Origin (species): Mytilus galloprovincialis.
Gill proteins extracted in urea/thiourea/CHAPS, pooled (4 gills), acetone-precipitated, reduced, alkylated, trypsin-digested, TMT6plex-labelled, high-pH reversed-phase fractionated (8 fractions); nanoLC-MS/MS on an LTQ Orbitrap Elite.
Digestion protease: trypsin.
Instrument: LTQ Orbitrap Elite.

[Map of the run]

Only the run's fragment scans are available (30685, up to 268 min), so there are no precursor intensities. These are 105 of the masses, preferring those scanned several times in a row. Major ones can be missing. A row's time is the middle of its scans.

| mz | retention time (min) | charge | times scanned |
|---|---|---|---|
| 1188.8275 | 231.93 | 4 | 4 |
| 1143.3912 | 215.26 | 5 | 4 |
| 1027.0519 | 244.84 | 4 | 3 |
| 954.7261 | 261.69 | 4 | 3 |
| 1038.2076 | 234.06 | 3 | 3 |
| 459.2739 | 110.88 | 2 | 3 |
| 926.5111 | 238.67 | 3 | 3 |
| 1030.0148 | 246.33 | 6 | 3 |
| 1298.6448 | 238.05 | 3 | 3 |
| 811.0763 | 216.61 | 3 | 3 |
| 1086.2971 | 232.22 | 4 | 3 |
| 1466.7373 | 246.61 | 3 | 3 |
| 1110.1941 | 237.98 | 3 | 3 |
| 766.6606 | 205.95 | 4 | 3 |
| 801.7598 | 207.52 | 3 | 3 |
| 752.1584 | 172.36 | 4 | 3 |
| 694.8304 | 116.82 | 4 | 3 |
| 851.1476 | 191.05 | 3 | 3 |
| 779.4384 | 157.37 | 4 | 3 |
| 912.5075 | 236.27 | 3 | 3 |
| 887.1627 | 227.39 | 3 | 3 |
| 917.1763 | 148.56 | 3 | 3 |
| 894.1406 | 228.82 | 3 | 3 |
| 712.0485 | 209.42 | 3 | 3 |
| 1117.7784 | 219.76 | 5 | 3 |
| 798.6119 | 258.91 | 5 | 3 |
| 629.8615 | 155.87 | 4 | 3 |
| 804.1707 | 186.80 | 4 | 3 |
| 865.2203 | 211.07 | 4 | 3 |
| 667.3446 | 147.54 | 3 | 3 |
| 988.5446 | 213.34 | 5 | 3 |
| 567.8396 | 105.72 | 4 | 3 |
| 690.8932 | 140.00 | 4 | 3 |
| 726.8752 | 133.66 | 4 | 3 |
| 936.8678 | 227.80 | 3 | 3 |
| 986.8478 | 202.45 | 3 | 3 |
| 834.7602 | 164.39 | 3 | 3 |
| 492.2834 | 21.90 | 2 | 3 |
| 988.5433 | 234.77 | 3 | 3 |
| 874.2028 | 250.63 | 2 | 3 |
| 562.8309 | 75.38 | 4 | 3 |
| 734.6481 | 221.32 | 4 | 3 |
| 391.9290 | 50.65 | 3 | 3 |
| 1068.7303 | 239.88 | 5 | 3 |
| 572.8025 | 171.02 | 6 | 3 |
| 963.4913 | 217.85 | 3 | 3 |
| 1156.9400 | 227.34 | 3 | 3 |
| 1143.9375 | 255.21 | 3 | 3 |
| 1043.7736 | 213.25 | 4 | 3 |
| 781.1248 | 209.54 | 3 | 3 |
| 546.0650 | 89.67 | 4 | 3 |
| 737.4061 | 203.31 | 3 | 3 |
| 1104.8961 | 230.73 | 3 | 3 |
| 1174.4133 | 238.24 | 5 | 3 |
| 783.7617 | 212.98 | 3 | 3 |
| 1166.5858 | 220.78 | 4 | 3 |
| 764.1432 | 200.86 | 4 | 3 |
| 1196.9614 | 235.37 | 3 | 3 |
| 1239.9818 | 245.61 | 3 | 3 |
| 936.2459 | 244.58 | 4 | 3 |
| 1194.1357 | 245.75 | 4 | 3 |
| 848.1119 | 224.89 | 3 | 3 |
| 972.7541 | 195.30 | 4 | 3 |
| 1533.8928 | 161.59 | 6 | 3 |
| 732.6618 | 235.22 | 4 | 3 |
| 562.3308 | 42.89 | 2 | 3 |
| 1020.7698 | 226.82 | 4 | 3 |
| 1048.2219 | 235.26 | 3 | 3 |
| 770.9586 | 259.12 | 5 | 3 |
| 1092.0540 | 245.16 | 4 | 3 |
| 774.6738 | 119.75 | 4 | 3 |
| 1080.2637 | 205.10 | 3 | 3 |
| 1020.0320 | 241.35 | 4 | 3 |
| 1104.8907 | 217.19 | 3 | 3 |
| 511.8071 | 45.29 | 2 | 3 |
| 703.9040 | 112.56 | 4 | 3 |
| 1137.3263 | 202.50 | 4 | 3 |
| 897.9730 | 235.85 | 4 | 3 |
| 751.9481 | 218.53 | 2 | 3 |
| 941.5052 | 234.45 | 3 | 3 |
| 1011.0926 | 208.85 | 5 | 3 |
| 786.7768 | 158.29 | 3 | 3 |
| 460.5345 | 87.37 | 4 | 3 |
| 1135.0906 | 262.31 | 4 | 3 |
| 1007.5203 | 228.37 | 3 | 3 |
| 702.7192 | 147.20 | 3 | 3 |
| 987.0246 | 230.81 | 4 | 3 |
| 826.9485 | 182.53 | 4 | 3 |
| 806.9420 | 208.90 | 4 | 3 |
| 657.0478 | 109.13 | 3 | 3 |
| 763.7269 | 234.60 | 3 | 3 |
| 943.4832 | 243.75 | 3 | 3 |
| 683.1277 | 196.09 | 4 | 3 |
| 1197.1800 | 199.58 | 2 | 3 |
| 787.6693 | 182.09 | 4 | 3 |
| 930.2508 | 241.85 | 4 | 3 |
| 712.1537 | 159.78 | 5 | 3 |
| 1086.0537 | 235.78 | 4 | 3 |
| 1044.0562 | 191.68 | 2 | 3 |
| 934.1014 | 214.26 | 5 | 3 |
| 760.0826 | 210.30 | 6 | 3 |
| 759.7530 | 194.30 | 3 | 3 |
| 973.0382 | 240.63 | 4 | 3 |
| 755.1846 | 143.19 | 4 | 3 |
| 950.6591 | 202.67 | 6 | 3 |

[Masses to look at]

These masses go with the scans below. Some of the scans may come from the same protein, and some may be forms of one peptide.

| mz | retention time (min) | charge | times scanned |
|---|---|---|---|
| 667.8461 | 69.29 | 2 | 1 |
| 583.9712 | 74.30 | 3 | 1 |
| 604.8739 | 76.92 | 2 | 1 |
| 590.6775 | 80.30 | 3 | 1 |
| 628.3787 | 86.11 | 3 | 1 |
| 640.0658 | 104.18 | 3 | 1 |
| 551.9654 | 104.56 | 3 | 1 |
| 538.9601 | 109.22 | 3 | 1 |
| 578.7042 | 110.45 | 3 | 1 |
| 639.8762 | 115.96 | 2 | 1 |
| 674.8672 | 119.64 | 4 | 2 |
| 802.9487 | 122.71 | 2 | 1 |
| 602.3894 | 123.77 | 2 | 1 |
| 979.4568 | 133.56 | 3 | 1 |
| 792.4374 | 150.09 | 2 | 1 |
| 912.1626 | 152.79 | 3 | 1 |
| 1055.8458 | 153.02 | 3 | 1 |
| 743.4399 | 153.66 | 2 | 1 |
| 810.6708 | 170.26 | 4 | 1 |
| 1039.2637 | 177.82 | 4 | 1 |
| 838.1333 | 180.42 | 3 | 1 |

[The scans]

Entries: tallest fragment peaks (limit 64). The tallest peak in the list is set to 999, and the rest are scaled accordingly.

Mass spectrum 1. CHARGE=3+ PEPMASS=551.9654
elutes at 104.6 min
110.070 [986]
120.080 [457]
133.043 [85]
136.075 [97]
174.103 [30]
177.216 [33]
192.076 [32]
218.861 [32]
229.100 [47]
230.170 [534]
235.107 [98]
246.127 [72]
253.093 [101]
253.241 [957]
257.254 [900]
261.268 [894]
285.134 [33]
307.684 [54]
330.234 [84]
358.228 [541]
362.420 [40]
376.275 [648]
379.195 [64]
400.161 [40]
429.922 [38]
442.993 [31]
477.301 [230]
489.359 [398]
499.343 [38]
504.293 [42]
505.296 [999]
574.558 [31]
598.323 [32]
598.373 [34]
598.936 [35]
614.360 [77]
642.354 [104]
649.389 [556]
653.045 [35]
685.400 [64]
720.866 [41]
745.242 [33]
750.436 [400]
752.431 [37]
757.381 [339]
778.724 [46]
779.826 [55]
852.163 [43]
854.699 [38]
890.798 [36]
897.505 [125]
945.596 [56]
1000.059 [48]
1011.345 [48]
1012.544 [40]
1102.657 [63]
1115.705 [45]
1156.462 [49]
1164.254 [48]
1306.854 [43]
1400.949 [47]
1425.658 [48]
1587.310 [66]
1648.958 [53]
Assignments:
ion	m/z
y1	376.275
y2	489.359
y3	649.389
y4	750.436
y5	897.505
b1	358.228
b2	505.296
b3	642.354
b4	757.381
b4++	379.195
a1	330.234
a2	477.301
a3	614.360
int. HD	253.093
int. FH	285.134
int. FHD	400.161
immonium H	110.070
immonium F	120.080
immonium C(cam)	133.043
cleaved tag	230.170
Likeliest peptide: [TMT6plex]-QFHDFTC[Carbamidomethyl]IK[TMT6plex]
Conf.: 0.99
Runners-up: none

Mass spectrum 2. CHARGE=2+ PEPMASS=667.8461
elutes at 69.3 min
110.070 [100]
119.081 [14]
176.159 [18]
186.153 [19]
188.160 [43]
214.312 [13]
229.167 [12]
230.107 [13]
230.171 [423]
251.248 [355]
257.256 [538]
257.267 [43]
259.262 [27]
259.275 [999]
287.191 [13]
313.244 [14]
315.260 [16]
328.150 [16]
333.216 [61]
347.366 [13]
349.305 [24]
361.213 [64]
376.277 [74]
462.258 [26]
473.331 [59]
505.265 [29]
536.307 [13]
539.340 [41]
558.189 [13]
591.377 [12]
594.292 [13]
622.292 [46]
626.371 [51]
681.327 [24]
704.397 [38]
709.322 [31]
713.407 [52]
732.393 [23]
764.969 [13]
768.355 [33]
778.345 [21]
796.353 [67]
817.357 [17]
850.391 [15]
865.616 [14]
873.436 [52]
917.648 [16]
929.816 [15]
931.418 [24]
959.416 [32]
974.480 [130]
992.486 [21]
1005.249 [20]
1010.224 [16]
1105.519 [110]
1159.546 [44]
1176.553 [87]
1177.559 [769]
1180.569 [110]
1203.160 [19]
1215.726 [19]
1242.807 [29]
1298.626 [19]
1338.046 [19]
Assignments:
ion	m/z
y1	376.277
y2	539.340
y3	626.371
y4	713.407
y5	873.436
y6	974.480
b1	361.213
b2	462.258
b3	622.292
b4	709.322
b5	796.353
b6	959.416
b5-H2O	778.345
a1	333.216
a3	594.292
a4	681.327
a5	768.355
a6	931.418
cleaved tag	230.171
Likeliest peptide: [TMT6plex]-MTC[Carbamidomethyl]SSYK[TMT6plex]
Conf.: 0.90
Runners-up: none

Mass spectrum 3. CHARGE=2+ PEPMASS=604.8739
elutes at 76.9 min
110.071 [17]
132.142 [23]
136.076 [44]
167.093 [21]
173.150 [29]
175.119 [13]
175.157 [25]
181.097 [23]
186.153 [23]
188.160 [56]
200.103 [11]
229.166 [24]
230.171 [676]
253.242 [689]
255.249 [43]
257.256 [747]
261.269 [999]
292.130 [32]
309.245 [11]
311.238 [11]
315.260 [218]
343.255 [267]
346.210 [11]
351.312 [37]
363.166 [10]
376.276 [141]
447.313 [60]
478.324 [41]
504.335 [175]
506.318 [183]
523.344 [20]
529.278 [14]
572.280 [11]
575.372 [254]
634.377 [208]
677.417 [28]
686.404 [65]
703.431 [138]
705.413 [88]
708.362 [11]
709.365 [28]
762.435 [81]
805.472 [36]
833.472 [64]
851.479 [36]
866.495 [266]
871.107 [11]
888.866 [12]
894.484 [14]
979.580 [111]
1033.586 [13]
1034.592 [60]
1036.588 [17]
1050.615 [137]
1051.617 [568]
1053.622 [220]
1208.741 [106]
Assignments:
ion	m/z
y1	376.276
y2	447.313
y3	504.335
y4	575.372
y5	703.431
y6	866.495
b1	343.255
b2	506.318
b3	634.377
b4	705.413
b5	762.435
b6	833.472
y5-NH3	686.404
a1	315.260
a2	478.324
a4	677.417
precursor	1208.741
int. AGA	200.103
int. YQA	363.166
immonium Y	136.076
cleaved tag	230.171
Likeliest peptide: [TMT6plex]-LYQAGAK[TMT6plex]
Conf.: 0.99
Runners-up: none

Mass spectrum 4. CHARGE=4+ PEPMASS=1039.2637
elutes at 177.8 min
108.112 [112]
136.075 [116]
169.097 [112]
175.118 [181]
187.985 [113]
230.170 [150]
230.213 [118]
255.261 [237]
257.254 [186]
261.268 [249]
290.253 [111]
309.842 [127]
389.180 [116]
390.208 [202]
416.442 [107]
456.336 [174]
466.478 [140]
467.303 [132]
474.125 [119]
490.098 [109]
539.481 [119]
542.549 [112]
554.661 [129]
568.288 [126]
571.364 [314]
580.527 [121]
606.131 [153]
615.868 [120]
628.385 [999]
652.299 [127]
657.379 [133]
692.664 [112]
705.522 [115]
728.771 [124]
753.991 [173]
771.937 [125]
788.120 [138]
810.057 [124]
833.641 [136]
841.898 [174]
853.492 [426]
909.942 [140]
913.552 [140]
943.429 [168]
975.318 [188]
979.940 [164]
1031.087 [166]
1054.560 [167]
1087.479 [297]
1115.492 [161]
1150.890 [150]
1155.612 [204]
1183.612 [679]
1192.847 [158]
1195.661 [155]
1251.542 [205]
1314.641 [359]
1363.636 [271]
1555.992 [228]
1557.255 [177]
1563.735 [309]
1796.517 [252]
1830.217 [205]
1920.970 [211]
Assignments:
ion	m/z
y1	175.118
y3	390.208
y5	652.299
y8	943.429
y10	1087.479
y12	1363.636
y14	1563.735
b2	456.336
b3	571.364
b4	628.385
b6	853.492
b8	1054.560
b9	1183.612
b10	1314.641
a9	1155.612
int. PAYG	389.180
immonium Y	136.075
cleaved tag	230.170
Likeliest peptide: [TMT6plex]-LLDGPQSNEMPAYGVADMK[TMT6plex]DTVLYSGPGHFDQSR
Conf.: 0.90
Runners-up: none

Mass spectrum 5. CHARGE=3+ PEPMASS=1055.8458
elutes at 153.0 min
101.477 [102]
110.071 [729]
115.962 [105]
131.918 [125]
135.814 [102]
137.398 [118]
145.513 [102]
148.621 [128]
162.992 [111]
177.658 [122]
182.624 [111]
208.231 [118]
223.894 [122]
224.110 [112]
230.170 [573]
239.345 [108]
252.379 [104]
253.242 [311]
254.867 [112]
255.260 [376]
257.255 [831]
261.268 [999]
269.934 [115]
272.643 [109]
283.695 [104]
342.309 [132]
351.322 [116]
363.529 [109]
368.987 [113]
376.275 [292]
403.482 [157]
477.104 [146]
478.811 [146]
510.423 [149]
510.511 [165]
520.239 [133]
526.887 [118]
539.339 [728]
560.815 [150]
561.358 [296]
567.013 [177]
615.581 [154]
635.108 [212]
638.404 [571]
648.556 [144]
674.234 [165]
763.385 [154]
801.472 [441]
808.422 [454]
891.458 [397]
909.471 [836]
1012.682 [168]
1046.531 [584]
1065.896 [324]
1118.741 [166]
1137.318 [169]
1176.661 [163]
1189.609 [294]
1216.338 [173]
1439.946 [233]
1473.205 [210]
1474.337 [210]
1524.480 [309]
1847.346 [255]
Assignments:
ion	m/z
y1	376.275
y2	539.339
y3	638.404
y4	801.472
y7	1189.609
b3	561.358
b5	808.422
b6	909.471
b7	1046.531
b6-H2O	891.458
int. EQYV	520.239
immonium H	110.071
cleaved tag	230.170
Likeliest peptide: [TMT6plex]-FLAC[Carbamidomethyl]STHLGSGNVDC[Carbamidomethyl]QMEQYVYK[TMT6plex]
Conf.: 0.90
Runners-up: none

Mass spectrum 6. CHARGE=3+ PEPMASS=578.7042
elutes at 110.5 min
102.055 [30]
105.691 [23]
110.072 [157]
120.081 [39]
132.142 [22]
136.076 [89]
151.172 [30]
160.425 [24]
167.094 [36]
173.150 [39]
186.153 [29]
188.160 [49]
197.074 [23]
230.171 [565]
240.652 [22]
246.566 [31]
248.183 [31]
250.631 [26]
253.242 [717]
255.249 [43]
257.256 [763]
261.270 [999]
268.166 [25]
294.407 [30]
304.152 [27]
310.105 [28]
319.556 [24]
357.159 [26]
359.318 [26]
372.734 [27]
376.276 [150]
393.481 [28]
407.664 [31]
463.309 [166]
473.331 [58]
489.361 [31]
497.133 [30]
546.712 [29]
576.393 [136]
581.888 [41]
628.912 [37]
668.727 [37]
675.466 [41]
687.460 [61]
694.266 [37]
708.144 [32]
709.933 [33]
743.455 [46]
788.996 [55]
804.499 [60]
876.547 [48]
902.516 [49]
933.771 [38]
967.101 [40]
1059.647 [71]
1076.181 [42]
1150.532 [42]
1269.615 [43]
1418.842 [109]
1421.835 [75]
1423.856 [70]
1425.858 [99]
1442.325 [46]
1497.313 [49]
Assignments:
ion	m/z
y1	376.276
y2	463.309
y3	576.393
y4	675.466
y5	804.499
b5	1059.647
immonium E	102.055
cleaved tag	230.171
Likeliest peptide: [TMT6plex]-TK[TMT6plex]LEEVISK[TMT6plex]
Conf.: 0.90
Runners-up: none

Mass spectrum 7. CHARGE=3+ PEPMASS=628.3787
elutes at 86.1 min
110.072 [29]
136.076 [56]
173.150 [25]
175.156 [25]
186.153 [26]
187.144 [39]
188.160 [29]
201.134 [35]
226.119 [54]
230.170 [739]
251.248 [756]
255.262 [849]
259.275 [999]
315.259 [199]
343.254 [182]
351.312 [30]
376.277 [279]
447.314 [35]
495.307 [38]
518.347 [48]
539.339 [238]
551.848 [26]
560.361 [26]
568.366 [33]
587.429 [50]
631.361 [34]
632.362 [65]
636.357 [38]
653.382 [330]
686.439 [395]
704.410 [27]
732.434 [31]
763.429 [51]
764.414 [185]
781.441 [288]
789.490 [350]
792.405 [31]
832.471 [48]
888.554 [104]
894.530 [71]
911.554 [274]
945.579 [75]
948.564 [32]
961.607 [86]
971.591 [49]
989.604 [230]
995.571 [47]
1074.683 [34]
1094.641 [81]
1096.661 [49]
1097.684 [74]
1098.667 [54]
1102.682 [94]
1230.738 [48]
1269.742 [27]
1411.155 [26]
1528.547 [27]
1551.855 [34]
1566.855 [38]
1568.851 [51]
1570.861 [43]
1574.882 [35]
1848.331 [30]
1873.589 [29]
Assignments:
ion	m/z
y1	376.277
y2	539.339
y3	653.382
y4	781.441
y5	894.530
y6	995.571
y7	1094.641
b1	587.429
b3	789.490
b4	888.554
b5	989.604
b5++	495.307
b6	1102.682
b6++	551.848
b7	1230.738
y3-NH3	636.357
y4-H2O	763.429
y4-NH3	764.414
b5-H2O	971.591
a5	961.607
immonium Y	136.076
cleaved tag	230.170
Likeliest peptide: [TMT6plex]-K[TMT6plex]SDVTIQNYK[TMT6plex]
Conf.: 0.99
Runners-up: none

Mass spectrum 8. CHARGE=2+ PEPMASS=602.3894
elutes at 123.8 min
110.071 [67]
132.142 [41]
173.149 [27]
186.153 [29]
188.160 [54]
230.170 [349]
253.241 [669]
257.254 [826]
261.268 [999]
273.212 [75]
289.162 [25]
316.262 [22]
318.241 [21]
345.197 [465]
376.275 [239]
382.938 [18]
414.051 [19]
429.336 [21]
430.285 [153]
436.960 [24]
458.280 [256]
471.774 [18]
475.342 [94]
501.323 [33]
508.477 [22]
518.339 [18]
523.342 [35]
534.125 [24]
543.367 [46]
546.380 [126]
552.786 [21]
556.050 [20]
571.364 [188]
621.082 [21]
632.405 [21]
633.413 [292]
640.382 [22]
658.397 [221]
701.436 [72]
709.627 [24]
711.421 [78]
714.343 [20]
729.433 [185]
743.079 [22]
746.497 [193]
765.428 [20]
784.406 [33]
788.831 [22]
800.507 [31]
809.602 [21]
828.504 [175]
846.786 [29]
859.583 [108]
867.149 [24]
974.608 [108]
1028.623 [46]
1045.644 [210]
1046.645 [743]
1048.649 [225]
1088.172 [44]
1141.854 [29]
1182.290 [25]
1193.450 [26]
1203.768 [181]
Assignments:
ion	m/z
y1	376.275
y2	475.342
y3	546.380
y4	633.413
y5	746.497
y6	859.583
b1	345.197
b2	458.280
b3	571.364
b4	658.397
b5	729.433
b6	828.504
b4-H2O	640.382
b5-H2O	711.421
a2	430.285
a3	543.367
a5	701.436
a6	800.507
precursor	1203.768
cleaved tag	230.170
Likeliest peptide: [TMT6plex]-DILSAVK[TMT6plex]
Conf.: 0.99
Runners-up: none

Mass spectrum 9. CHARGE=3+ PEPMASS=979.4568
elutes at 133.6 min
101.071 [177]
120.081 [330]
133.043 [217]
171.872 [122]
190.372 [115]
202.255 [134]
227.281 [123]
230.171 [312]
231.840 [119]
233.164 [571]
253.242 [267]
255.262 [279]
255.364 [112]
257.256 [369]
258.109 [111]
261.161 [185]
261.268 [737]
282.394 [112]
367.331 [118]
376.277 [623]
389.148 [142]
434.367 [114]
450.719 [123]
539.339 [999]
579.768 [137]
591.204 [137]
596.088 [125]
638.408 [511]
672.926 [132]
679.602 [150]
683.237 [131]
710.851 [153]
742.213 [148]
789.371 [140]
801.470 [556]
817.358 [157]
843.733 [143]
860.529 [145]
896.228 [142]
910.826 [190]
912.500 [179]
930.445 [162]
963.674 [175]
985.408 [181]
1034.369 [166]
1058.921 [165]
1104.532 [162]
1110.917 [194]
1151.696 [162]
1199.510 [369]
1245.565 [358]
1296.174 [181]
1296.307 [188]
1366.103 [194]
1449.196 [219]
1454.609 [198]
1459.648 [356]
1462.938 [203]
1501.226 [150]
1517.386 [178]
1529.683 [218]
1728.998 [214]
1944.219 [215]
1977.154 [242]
Compared with scan 5, the neutral mass is about 229.17 Da lighter. The peaks in common include scan 5's y1, y2, y3 and y4. Moved by the same mass: that scan's b7 to 817.358.
Assignments:
ion	m/z
y1	376.277
y2	539.339
y3	638.408
y4	801.470
b2	261.161
b7	817.358
b8	930.445
b12	1245.565
b14	1459.648
b21++	1199.510
y5-NH3	912.500
a2	233.164
a7	789.371
int. QME	389.148
immonium Q	101.071
immonium F	120.081
immonium C(cam)	133.043
cleaved tag	230.171
Likeliest peptide: FLAC[Carbamidomethyl]STHLGSGNVDC[Carbamidomethyl]QMEQYVYK[TMT6plex]
Conf.: 0.90
Runners-up: none

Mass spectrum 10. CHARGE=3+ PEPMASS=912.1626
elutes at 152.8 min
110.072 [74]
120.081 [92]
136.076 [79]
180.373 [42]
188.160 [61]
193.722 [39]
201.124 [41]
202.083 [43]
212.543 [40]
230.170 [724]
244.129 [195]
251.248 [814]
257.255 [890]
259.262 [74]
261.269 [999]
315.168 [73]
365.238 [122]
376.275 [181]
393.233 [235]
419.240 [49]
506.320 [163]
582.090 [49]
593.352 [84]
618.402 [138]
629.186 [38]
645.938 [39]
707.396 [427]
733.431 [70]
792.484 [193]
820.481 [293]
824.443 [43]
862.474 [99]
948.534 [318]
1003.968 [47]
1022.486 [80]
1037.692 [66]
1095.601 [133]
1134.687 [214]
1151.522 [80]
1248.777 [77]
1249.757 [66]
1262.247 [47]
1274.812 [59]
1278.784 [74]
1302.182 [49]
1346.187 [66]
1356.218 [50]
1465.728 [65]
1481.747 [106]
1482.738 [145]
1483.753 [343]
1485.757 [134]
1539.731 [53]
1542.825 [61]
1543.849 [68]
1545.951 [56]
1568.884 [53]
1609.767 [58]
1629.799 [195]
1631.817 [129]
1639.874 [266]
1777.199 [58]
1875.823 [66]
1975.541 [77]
Assignments:
ion	m/z
y1	376.275
y3	618.402
y4	733.431
y5	862.474
y8	1542.825
y9	1639.874
b1	393.233
b2	506.320
b3	593.352
b4	707.396
b5	820.481
b6	948.534
b7	1095.601
a1	365.238
a5	792.484
int. LSN	315.168
int. PYC[Carbamidomethyl]K[TMT6plex]ED	1022.486
immonium F	120.081
immonium Y	136.076
cleaved tag	230.170
Likeliest peptide: [TMT6plex]-YLSNIQFPYC[Carbamidomethyl]K[TMT6plex]EDEIK[TMT6plex]
Conf.: 0.99
Runners-up: none

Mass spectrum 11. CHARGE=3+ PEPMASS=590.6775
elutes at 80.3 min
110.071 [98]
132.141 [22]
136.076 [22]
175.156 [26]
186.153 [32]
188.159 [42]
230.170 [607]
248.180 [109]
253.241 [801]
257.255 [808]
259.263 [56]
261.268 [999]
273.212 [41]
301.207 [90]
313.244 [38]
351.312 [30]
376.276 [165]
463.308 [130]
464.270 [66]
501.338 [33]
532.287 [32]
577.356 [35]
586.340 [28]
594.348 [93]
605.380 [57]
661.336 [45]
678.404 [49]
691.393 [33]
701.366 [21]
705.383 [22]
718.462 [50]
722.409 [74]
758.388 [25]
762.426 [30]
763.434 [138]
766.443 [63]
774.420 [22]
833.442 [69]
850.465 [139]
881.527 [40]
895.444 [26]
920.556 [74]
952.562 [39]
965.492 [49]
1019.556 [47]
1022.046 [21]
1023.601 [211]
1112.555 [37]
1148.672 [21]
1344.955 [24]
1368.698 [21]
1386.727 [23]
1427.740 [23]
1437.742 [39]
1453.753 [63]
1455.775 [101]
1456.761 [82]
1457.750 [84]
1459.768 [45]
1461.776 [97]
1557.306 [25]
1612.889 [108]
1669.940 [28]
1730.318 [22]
Assignments:
ion	m/z
y1	376.276
y2	463.308
y3	594.348
y4	722.409
y5	850.465
y6	965.492
y7	1112.555
b1	301.207
b4	920.556
y4-NH3	705.383
y5-NH3	833.442
a1	273.212
cleaved tag	230.170
Likeliest peptide: [TMT6plex]-AK[TMT6plex]FDQQMSK[TMT6plex]
Conf.: 0.90
Runners-up: none

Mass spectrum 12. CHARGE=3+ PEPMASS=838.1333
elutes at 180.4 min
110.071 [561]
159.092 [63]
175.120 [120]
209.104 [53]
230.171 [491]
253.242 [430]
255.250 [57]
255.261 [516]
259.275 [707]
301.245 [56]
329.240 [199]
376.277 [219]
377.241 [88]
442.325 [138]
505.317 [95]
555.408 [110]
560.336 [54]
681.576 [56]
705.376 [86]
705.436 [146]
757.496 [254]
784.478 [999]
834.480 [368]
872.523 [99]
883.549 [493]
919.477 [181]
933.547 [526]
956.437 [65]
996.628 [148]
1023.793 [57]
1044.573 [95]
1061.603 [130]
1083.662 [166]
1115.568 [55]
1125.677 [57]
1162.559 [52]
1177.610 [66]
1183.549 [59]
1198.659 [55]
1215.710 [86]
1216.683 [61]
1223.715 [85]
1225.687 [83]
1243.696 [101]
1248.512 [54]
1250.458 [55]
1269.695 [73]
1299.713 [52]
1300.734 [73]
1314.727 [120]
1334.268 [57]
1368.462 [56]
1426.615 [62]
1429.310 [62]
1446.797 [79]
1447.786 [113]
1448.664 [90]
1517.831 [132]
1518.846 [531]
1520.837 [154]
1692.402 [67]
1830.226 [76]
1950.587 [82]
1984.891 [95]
Assignments:
ion	m/z
y1	376.277
y2	505.317
y4	705.436
y5	834.480
y6	933.547
y7	1061.603
y8	1198.659
y9	1269.695
b1	329.240
b2	442.325
b3	555.408
b5	784.478
b6	883.549
b7	996.628
b8	1083.662
b9	1243.696
b10	1314.727
y7-NH3	1044.573
b9-H2O	1225.687
a1	301.245
int. AH	209.104
immonium H	110.071
cleaved tag	230.171
Likeliest peptide: [TMT6plex]-VILNDVISC[Carbamidomethyl]AHQVESLEK[TMT6plex]
Conf.: 0.99
Runners-up: none

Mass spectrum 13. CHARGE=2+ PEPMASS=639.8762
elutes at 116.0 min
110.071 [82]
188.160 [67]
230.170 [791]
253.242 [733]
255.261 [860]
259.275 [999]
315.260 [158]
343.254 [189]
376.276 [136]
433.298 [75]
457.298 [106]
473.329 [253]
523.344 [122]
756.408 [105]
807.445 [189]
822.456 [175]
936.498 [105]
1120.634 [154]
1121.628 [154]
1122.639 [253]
Assignments:
ion	m/z
y1	376.276
y2	523.344
y5	822.456
y6	936.498
b1	343.254
b2	457.298
b5	756.408
a1	315.260
cleaved tag	230.170
Likeliest peptide: [TMT6plex]-INPSDFK[TMT6plex]
Conf.: 0.70
Runners-up: none

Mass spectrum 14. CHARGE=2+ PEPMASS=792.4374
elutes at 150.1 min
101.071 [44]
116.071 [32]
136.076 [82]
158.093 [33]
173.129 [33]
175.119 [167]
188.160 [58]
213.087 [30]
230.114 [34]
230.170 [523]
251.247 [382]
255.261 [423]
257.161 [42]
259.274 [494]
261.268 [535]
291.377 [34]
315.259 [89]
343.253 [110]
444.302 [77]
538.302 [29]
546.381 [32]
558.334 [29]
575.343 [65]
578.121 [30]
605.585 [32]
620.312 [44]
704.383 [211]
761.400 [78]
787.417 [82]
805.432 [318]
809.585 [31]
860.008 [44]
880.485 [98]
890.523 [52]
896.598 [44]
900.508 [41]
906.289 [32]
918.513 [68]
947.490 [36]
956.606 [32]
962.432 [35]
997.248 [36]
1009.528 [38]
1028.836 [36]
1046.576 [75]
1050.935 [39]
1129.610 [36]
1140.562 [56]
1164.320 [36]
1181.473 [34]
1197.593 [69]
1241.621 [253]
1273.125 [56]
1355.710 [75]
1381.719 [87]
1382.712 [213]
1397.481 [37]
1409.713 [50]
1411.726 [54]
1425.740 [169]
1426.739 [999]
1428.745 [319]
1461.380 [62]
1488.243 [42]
Assignments:
ion	m/z
y1	175.119
y4	538.302
y7	880.485
y8	1009.528
y9	1140.562
y10	1241.621
b1	343.253
b2	444.302
b3	575.343
b4	704.383
b5	805.432
b6	918.513
b7	1046.576
y1-NH3	158.093
y2-NH3	257.161
b5-H2O	787.417
b6-H2O	900.508
b8-H2O	1129.610
a1	315.259
a6	890.523
immonium Q	101.071
immonium Y	136.076
cleaved tag	230.170
Likeliest peptide: [TMT6plex]-ITMETIQTYVR
Conf.: 0.99
Runners-up: none

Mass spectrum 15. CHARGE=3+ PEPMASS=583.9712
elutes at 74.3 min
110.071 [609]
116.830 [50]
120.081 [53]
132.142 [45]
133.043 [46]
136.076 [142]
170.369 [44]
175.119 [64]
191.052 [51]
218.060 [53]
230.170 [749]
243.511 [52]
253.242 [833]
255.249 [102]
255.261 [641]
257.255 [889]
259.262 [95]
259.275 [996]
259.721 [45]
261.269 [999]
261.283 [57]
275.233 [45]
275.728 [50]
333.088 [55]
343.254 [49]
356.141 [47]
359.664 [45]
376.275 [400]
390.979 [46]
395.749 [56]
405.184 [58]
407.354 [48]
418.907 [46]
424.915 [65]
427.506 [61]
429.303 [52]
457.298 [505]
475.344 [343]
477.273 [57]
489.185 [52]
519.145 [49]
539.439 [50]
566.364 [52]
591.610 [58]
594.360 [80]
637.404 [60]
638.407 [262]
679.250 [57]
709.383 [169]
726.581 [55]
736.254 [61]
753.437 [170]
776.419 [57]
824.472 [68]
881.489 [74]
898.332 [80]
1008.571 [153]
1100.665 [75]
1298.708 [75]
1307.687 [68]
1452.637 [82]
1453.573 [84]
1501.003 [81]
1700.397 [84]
Assignments:
ion	m/z
y1	376.275
y2	475.344
y3	638.407
y4	753.437
y5	824.472
y6	881.489
b1	343.254
b2	457.298
b3	594.360
b4	709.383
a2	429.303
a3	566.364
int. DC[Carbamidomethyl]G	333.088
immonium H	110.071
immonium C(cam)	133.043
immonium Y	136.076
cleaved tag	230.170
Likeliest peptide: [TMT6plex]-LNHDC[Carbamidomethyl]GADYVK[TMT6plex]
Conf.: 0.99
Runners-up: none

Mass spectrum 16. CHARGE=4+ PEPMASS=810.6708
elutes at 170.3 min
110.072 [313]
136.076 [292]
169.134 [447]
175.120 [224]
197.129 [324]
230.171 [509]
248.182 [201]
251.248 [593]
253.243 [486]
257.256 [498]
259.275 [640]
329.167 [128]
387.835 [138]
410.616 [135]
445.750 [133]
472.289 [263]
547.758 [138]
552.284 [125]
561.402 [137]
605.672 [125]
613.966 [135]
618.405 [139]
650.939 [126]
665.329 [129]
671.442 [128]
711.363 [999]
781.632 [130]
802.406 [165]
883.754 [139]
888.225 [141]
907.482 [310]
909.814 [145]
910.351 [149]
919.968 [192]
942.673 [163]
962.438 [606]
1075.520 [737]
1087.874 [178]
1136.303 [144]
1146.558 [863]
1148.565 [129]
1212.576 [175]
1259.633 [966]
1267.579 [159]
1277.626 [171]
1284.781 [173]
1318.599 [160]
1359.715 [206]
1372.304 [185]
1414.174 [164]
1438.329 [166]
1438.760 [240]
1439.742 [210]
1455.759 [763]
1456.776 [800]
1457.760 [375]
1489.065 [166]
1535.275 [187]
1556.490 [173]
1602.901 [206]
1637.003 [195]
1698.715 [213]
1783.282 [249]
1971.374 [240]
Assignments:
ion	m/z
y1	175.120
y4	472.289
y7	802.406
y8	962.438
y9	1075.520
y10	1146.558
y11	1259.633
y13	1455.759
b4	711.363
b6	907.482
b10-H2O	1277.626
immonium H	110.072
immonium Y	136.076
cleaved tag	230.171
Likeliest peptide: [TMT6plex]-TDHQPVTEASYVNIPVIALC[Carbamidomethyl]NTDSPLR
Conf.: 0.90
Runners-up: none

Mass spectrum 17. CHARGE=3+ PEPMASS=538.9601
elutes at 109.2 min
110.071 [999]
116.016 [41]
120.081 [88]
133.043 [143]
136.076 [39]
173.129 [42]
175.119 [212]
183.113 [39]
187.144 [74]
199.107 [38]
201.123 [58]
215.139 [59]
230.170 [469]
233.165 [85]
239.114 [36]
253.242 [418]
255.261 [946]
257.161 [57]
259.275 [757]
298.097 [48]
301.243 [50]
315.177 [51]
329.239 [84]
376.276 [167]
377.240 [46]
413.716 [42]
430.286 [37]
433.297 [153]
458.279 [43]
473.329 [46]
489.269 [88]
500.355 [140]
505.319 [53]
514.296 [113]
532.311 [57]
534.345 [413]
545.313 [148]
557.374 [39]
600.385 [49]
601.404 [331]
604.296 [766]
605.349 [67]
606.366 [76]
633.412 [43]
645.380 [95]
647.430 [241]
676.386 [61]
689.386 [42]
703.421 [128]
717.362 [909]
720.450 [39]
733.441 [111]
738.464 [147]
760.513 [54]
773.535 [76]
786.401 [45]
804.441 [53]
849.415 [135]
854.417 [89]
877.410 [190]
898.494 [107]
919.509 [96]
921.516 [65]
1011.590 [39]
Assignments:
ion	m/z
y1	175.119
y4	500.355
y5	601.404
y6	738.464
y7	898.494
b1	329.239
b2	489.269
b3	604.296
b5	877.410
y2-NH3	257.161
y6-H2O	720.450
a1	301.243
a5	849.415
immonium H	110.071
immonium C(cam)	133.043
cleaved tag	230.170
Likeliest peptide: [TMT6plex]-VC[Carbamidomethyl]DIC[Carbamidomethyl]HTILVR
Conf.: 0.99
Runners-up: none

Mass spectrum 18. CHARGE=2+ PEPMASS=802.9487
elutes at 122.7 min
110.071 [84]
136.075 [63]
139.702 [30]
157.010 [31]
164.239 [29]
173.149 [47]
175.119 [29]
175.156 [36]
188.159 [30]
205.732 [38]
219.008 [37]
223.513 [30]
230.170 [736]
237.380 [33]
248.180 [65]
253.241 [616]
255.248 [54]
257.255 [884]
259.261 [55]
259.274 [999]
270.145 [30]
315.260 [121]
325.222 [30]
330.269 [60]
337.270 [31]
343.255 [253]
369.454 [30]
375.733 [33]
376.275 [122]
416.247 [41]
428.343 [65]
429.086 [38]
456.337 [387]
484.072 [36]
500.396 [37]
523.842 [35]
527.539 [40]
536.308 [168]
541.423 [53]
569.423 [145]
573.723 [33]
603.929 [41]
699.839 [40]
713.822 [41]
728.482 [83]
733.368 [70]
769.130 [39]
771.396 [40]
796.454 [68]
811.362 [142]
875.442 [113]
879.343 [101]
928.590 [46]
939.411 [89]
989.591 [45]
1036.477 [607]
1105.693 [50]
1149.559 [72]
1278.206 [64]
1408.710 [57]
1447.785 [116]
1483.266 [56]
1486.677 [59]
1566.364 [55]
Assignments:
ion	m/z
y1	376.275
y2	536.308
y4	811.362
y5	939.411
y6	1036.477
y7	1149.559
b1	343.255
b2	456.337
b3	569.423
a1	315.260
a2	428.343
a3	541.423
cleaved tag	230.170
Likeliest peptide: [TMT6plex]-LLIPQC[Carbamidomethyl]DC[Carbamidomethyl]K[TMT6plex]
Conf.: 0.99
Runners-up: none

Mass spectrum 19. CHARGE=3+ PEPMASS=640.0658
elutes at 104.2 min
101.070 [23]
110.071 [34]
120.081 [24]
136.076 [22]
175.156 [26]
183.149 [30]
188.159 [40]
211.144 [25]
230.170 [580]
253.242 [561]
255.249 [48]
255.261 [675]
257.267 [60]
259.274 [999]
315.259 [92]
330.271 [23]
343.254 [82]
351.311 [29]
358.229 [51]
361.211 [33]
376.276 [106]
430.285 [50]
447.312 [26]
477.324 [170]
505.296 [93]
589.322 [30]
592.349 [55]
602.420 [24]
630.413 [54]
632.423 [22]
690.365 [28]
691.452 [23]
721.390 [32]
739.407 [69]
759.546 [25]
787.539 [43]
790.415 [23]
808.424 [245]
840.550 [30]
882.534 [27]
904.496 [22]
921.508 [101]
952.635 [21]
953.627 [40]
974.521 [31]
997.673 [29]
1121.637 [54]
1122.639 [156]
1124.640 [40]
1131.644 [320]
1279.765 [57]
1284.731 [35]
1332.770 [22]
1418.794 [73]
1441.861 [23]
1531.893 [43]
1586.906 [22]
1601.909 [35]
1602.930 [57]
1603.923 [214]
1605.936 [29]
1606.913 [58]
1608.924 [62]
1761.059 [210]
Assignments:
ion	m/z
y1	376.276
y2	477.324
y3	592.349
y4	721.390
y5	808.424
y6	921.508
y8	1131.644
b1	343.254
b2	430.285
b3	787.539
b5	997.673
b9	1441.861
y5-H2O	790.415
a1	315.259
a3	759.546
cleaved tag	230.170
Likeliest peptide: [TMT6plex]-ISK[TMT6plex]PLISEDTK[TMT6plex]
Conf.: 0.99
Runners-up: none

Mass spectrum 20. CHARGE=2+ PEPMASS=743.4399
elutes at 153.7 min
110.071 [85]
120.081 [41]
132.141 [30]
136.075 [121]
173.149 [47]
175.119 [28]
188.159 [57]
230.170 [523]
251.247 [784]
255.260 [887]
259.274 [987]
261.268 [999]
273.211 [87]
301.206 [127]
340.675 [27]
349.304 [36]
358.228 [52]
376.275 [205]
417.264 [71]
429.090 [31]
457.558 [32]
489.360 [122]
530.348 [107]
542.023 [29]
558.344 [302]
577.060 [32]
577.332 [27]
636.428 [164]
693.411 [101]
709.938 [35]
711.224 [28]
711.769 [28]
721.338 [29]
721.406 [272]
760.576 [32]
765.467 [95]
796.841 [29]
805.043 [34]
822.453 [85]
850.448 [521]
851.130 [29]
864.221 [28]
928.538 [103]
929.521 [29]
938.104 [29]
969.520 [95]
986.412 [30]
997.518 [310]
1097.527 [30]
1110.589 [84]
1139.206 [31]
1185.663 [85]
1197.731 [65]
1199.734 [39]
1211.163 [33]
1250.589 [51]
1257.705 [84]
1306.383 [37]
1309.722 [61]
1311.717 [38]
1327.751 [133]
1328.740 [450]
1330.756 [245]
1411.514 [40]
Assignments:
ion	m/z
y1	376.275
y2	489.360
y3	636.428
y4	765.467
y5	928.538
y8	1185.663
b1	301.206
b2	358.228
b4	558.344
b5	721.406
b6	850.448
b7	997.518
a1	273.211
a3	417.264
a4	530.348
a5	693.411
a6	822.453
a7	969.520
immonium F	120.081
immonium Y	136.075
cleaved tag	230.170
Likeliest peptide: [TMT6plex]-AGSLYEFIK[TMT6plex]
Conf.: 0.99
Runners-up: none

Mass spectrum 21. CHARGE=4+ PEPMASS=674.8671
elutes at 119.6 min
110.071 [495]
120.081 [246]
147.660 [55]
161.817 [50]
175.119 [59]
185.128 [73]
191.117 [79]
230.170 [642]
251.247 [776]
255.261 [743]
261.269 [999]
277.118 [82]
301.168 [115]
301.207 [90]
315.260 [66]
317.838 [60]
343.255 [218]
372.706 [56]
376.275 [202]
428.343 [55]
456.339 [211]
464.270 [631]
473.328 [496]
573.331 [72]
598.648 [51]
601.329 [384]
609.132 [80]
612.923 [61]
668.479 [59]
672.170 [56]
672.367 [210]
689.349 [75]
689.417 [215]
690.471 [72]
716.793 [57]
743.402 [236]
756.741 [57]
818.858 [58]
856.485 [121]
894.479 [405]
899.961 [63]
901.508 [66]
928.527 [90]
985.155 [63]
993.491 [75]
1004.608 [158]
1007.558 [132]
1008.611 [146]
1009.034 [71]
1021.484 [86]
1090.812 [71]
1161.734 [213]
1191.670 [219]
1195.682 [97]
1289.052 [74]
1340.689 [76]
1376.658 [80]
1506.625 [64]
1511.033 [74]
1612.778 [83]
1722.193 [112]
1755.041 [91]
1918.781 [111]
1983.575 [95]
Assignments:
ion	m/z
y1	376.275
y2	473.328
y6	1161.734
b1	301.207
b2	464.270
b3	601.329
b3++	301.168
b4	672.367
b5	743.402
b6	856.485
a3	573.331
int. PSFK[TMT6plex]	689.417
immonium H	110.071
immonium F	120.081
cleaved tag	230.170
Likeliest peptide: [TMT6plex]-AYHAALAFEGC[Carbamidomethyl]DPSFK[TMT6plex]PK[TMT6plex]
Conf.: 0.99
Runners-up: none

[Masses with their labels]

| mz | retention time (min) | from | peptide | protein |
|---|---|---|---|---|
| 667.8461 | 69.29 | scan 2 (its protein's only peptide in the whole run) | [TMT6plex]-MTC[Carbamidomethyl]SSYK[TMT6plex] | FREP3 (rests on one peptide) |
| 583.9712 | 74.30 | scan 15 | [TMT6plex]-LNHDC[Carbamidomethyl]GADYVK[TMT6plex] | Phosphoacetylglucosamine mutase (A0A8B6DE11) |
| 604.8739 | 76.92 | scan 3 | [TMT6plex]-LYQAGAK[TMT6plex] | Annexin (A0A8B6HKX6) |
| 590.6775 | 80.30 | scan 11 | [TMT6plex]-AK[TMT6plex]FDQQMSK[TMT6plex] | Uncharacterized protein (A0A8B6GLU9) |
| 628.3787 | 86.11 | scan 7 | [TMT6plex]-K[TMT6plex]SDVTIQNYK[TMT6plex] | NADH dehydrogenase [ubiquinone] 1 alpha subcomplex subunit 9, mitochondrial (A0A8B6DFM5) |
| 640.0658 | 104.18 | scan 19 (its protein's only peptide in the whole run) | [TMT6plex]-ISK[TMT6plex]PLISEDTK[TMT6plex] | Retinal-binding protein (A0A8B6G2I6) (rests on one peptide) |
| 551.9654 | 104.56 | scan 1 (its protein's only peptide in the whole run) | [TMT6plex]-QFHDFTC[Carbamidomethyl]IK[TMT6plex] | Metalloendopeptidase (A0A8B6CW19) (rests on one peptide) |
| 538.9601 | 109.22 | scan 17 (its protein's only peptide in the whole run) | [TMT6plex]-VC[Carbamidomethyl]DIC[Carbamidomethyl]HTILVR | Rab GTPase-binding effector protein 1 (A0A8B6DWK0) (rests on one peptide) |
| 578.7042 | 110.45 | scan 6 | [TMT6plex]-TK[TMT6plex]LEEVISK[TMT6plex] | Nucleoprotein TPR (A0A8B6CXG1) |
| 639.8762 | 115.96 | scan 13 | [TMT6plex]-INPSDFK[TMT6plex] (uncertain) | Cilia- and flagella-associated protein 206 (A0A8B6GA24), if the peptide is right |
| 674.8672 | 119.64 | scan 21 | [TMT6plex]-AYHAALAFEGC[Carbamidomethyl]DPSFK[TMT6plex]PK[TMT6plex] | RRM domain-containing protein (A0A8B6EXY4) |
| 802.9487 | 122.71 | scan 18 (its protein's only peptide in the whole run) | [TMT6plex]-LLIPQC[Carbamidomethyl]DC[Carbamidomethyl]K[TMT6plex] | Fibronectin type-III domain-containing protein (A0A8B6G6C6) (rests on one peptide) |
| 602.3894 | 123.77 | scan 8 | [TMT6plex]-DILSAVK[TMT6plex] | Annexin (A0A8B6HKX6) |
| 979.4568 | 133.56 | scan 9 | FLAC[Carbamidomethyl]STHLGSGNVDC[Carbamidomethyl]QMEQYVYK[TMT6plex] | Small ribosomal subunit protein uS2 (A0A8B6EKC0) |
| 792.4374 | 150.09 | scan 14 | [TMT6plex]-ITMETIQTYVR | Uncharacterized protein (A0A8B6GLU9) |
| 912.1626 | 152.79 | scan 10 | [TMT6plex]-YLSNIQFPYC[Carbamidomethyl]K[TMT6plex]EDEIK[TMT6plex] | Uncharacterized protein (A0A8B6GLU9) |
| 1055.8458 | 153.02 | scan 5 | [TMT6plex]-FLAC[Carbamidomethyl]STHLGSGNVDC[Carbamidomethyl]QMEQYVYK[TMT6plex] | Small ribosomal subunit protein uS2 (A0A8B6EKC0) |
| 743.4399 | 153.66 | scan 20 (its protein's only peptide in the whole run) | [TMT6plex]-AGSLYEFIK[TMT6plex] | Solute carrier family 3 (Neutral and basic amino acid transporter), member 1 (A0A8B6GU17) (rests on one peptide) |
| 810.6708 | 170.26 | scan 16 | [TMT6plex]-TDHQPVTEASYVNIPVIALC[Carbamidomethyl]NTDSPLR | Small ribosomal subunit protein uS2 (A0A8B6EKC0) |
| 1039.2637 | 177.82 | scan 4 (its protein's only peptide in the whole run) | [TMT6plex]-LLDGPQSNEMPAYGVADMK[TMT6plex]DTVLYSGPGHFDQSR | Uncharacterized protein (A0A8B6FNK9) (rests on one peptide) |
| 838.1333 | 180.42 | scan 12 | [TMT6plex]-VILNDVISC[Carbamidomethyl]AHQVESLEK[TMT6plex] | Cilia- and flagella-associated protein 206 (A0A8B6GA24) |

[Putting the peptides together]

- Scans 3 and 8: 2 peptides of Annexin (MGAL_10B036315, A0A8B6HKX6). These scans cover residues 94-100 and 135-141 of its 233 residues.
- Scans 5, 9 and 16: 2 peptides of Small ribosomal subunit protein uS2 (MGAL_10B014739, A0A8B6EKC0). These scans cover residues 18-40 and 129-155 of its 302 residues.
- Scans 10, 11 and 14: 3 peptides of Uncharacterized protein (MGAL_10B066915, A0A8B6GLU9). These scans cover residues 6-16, 85-93 and 243-258 of its 369 residues.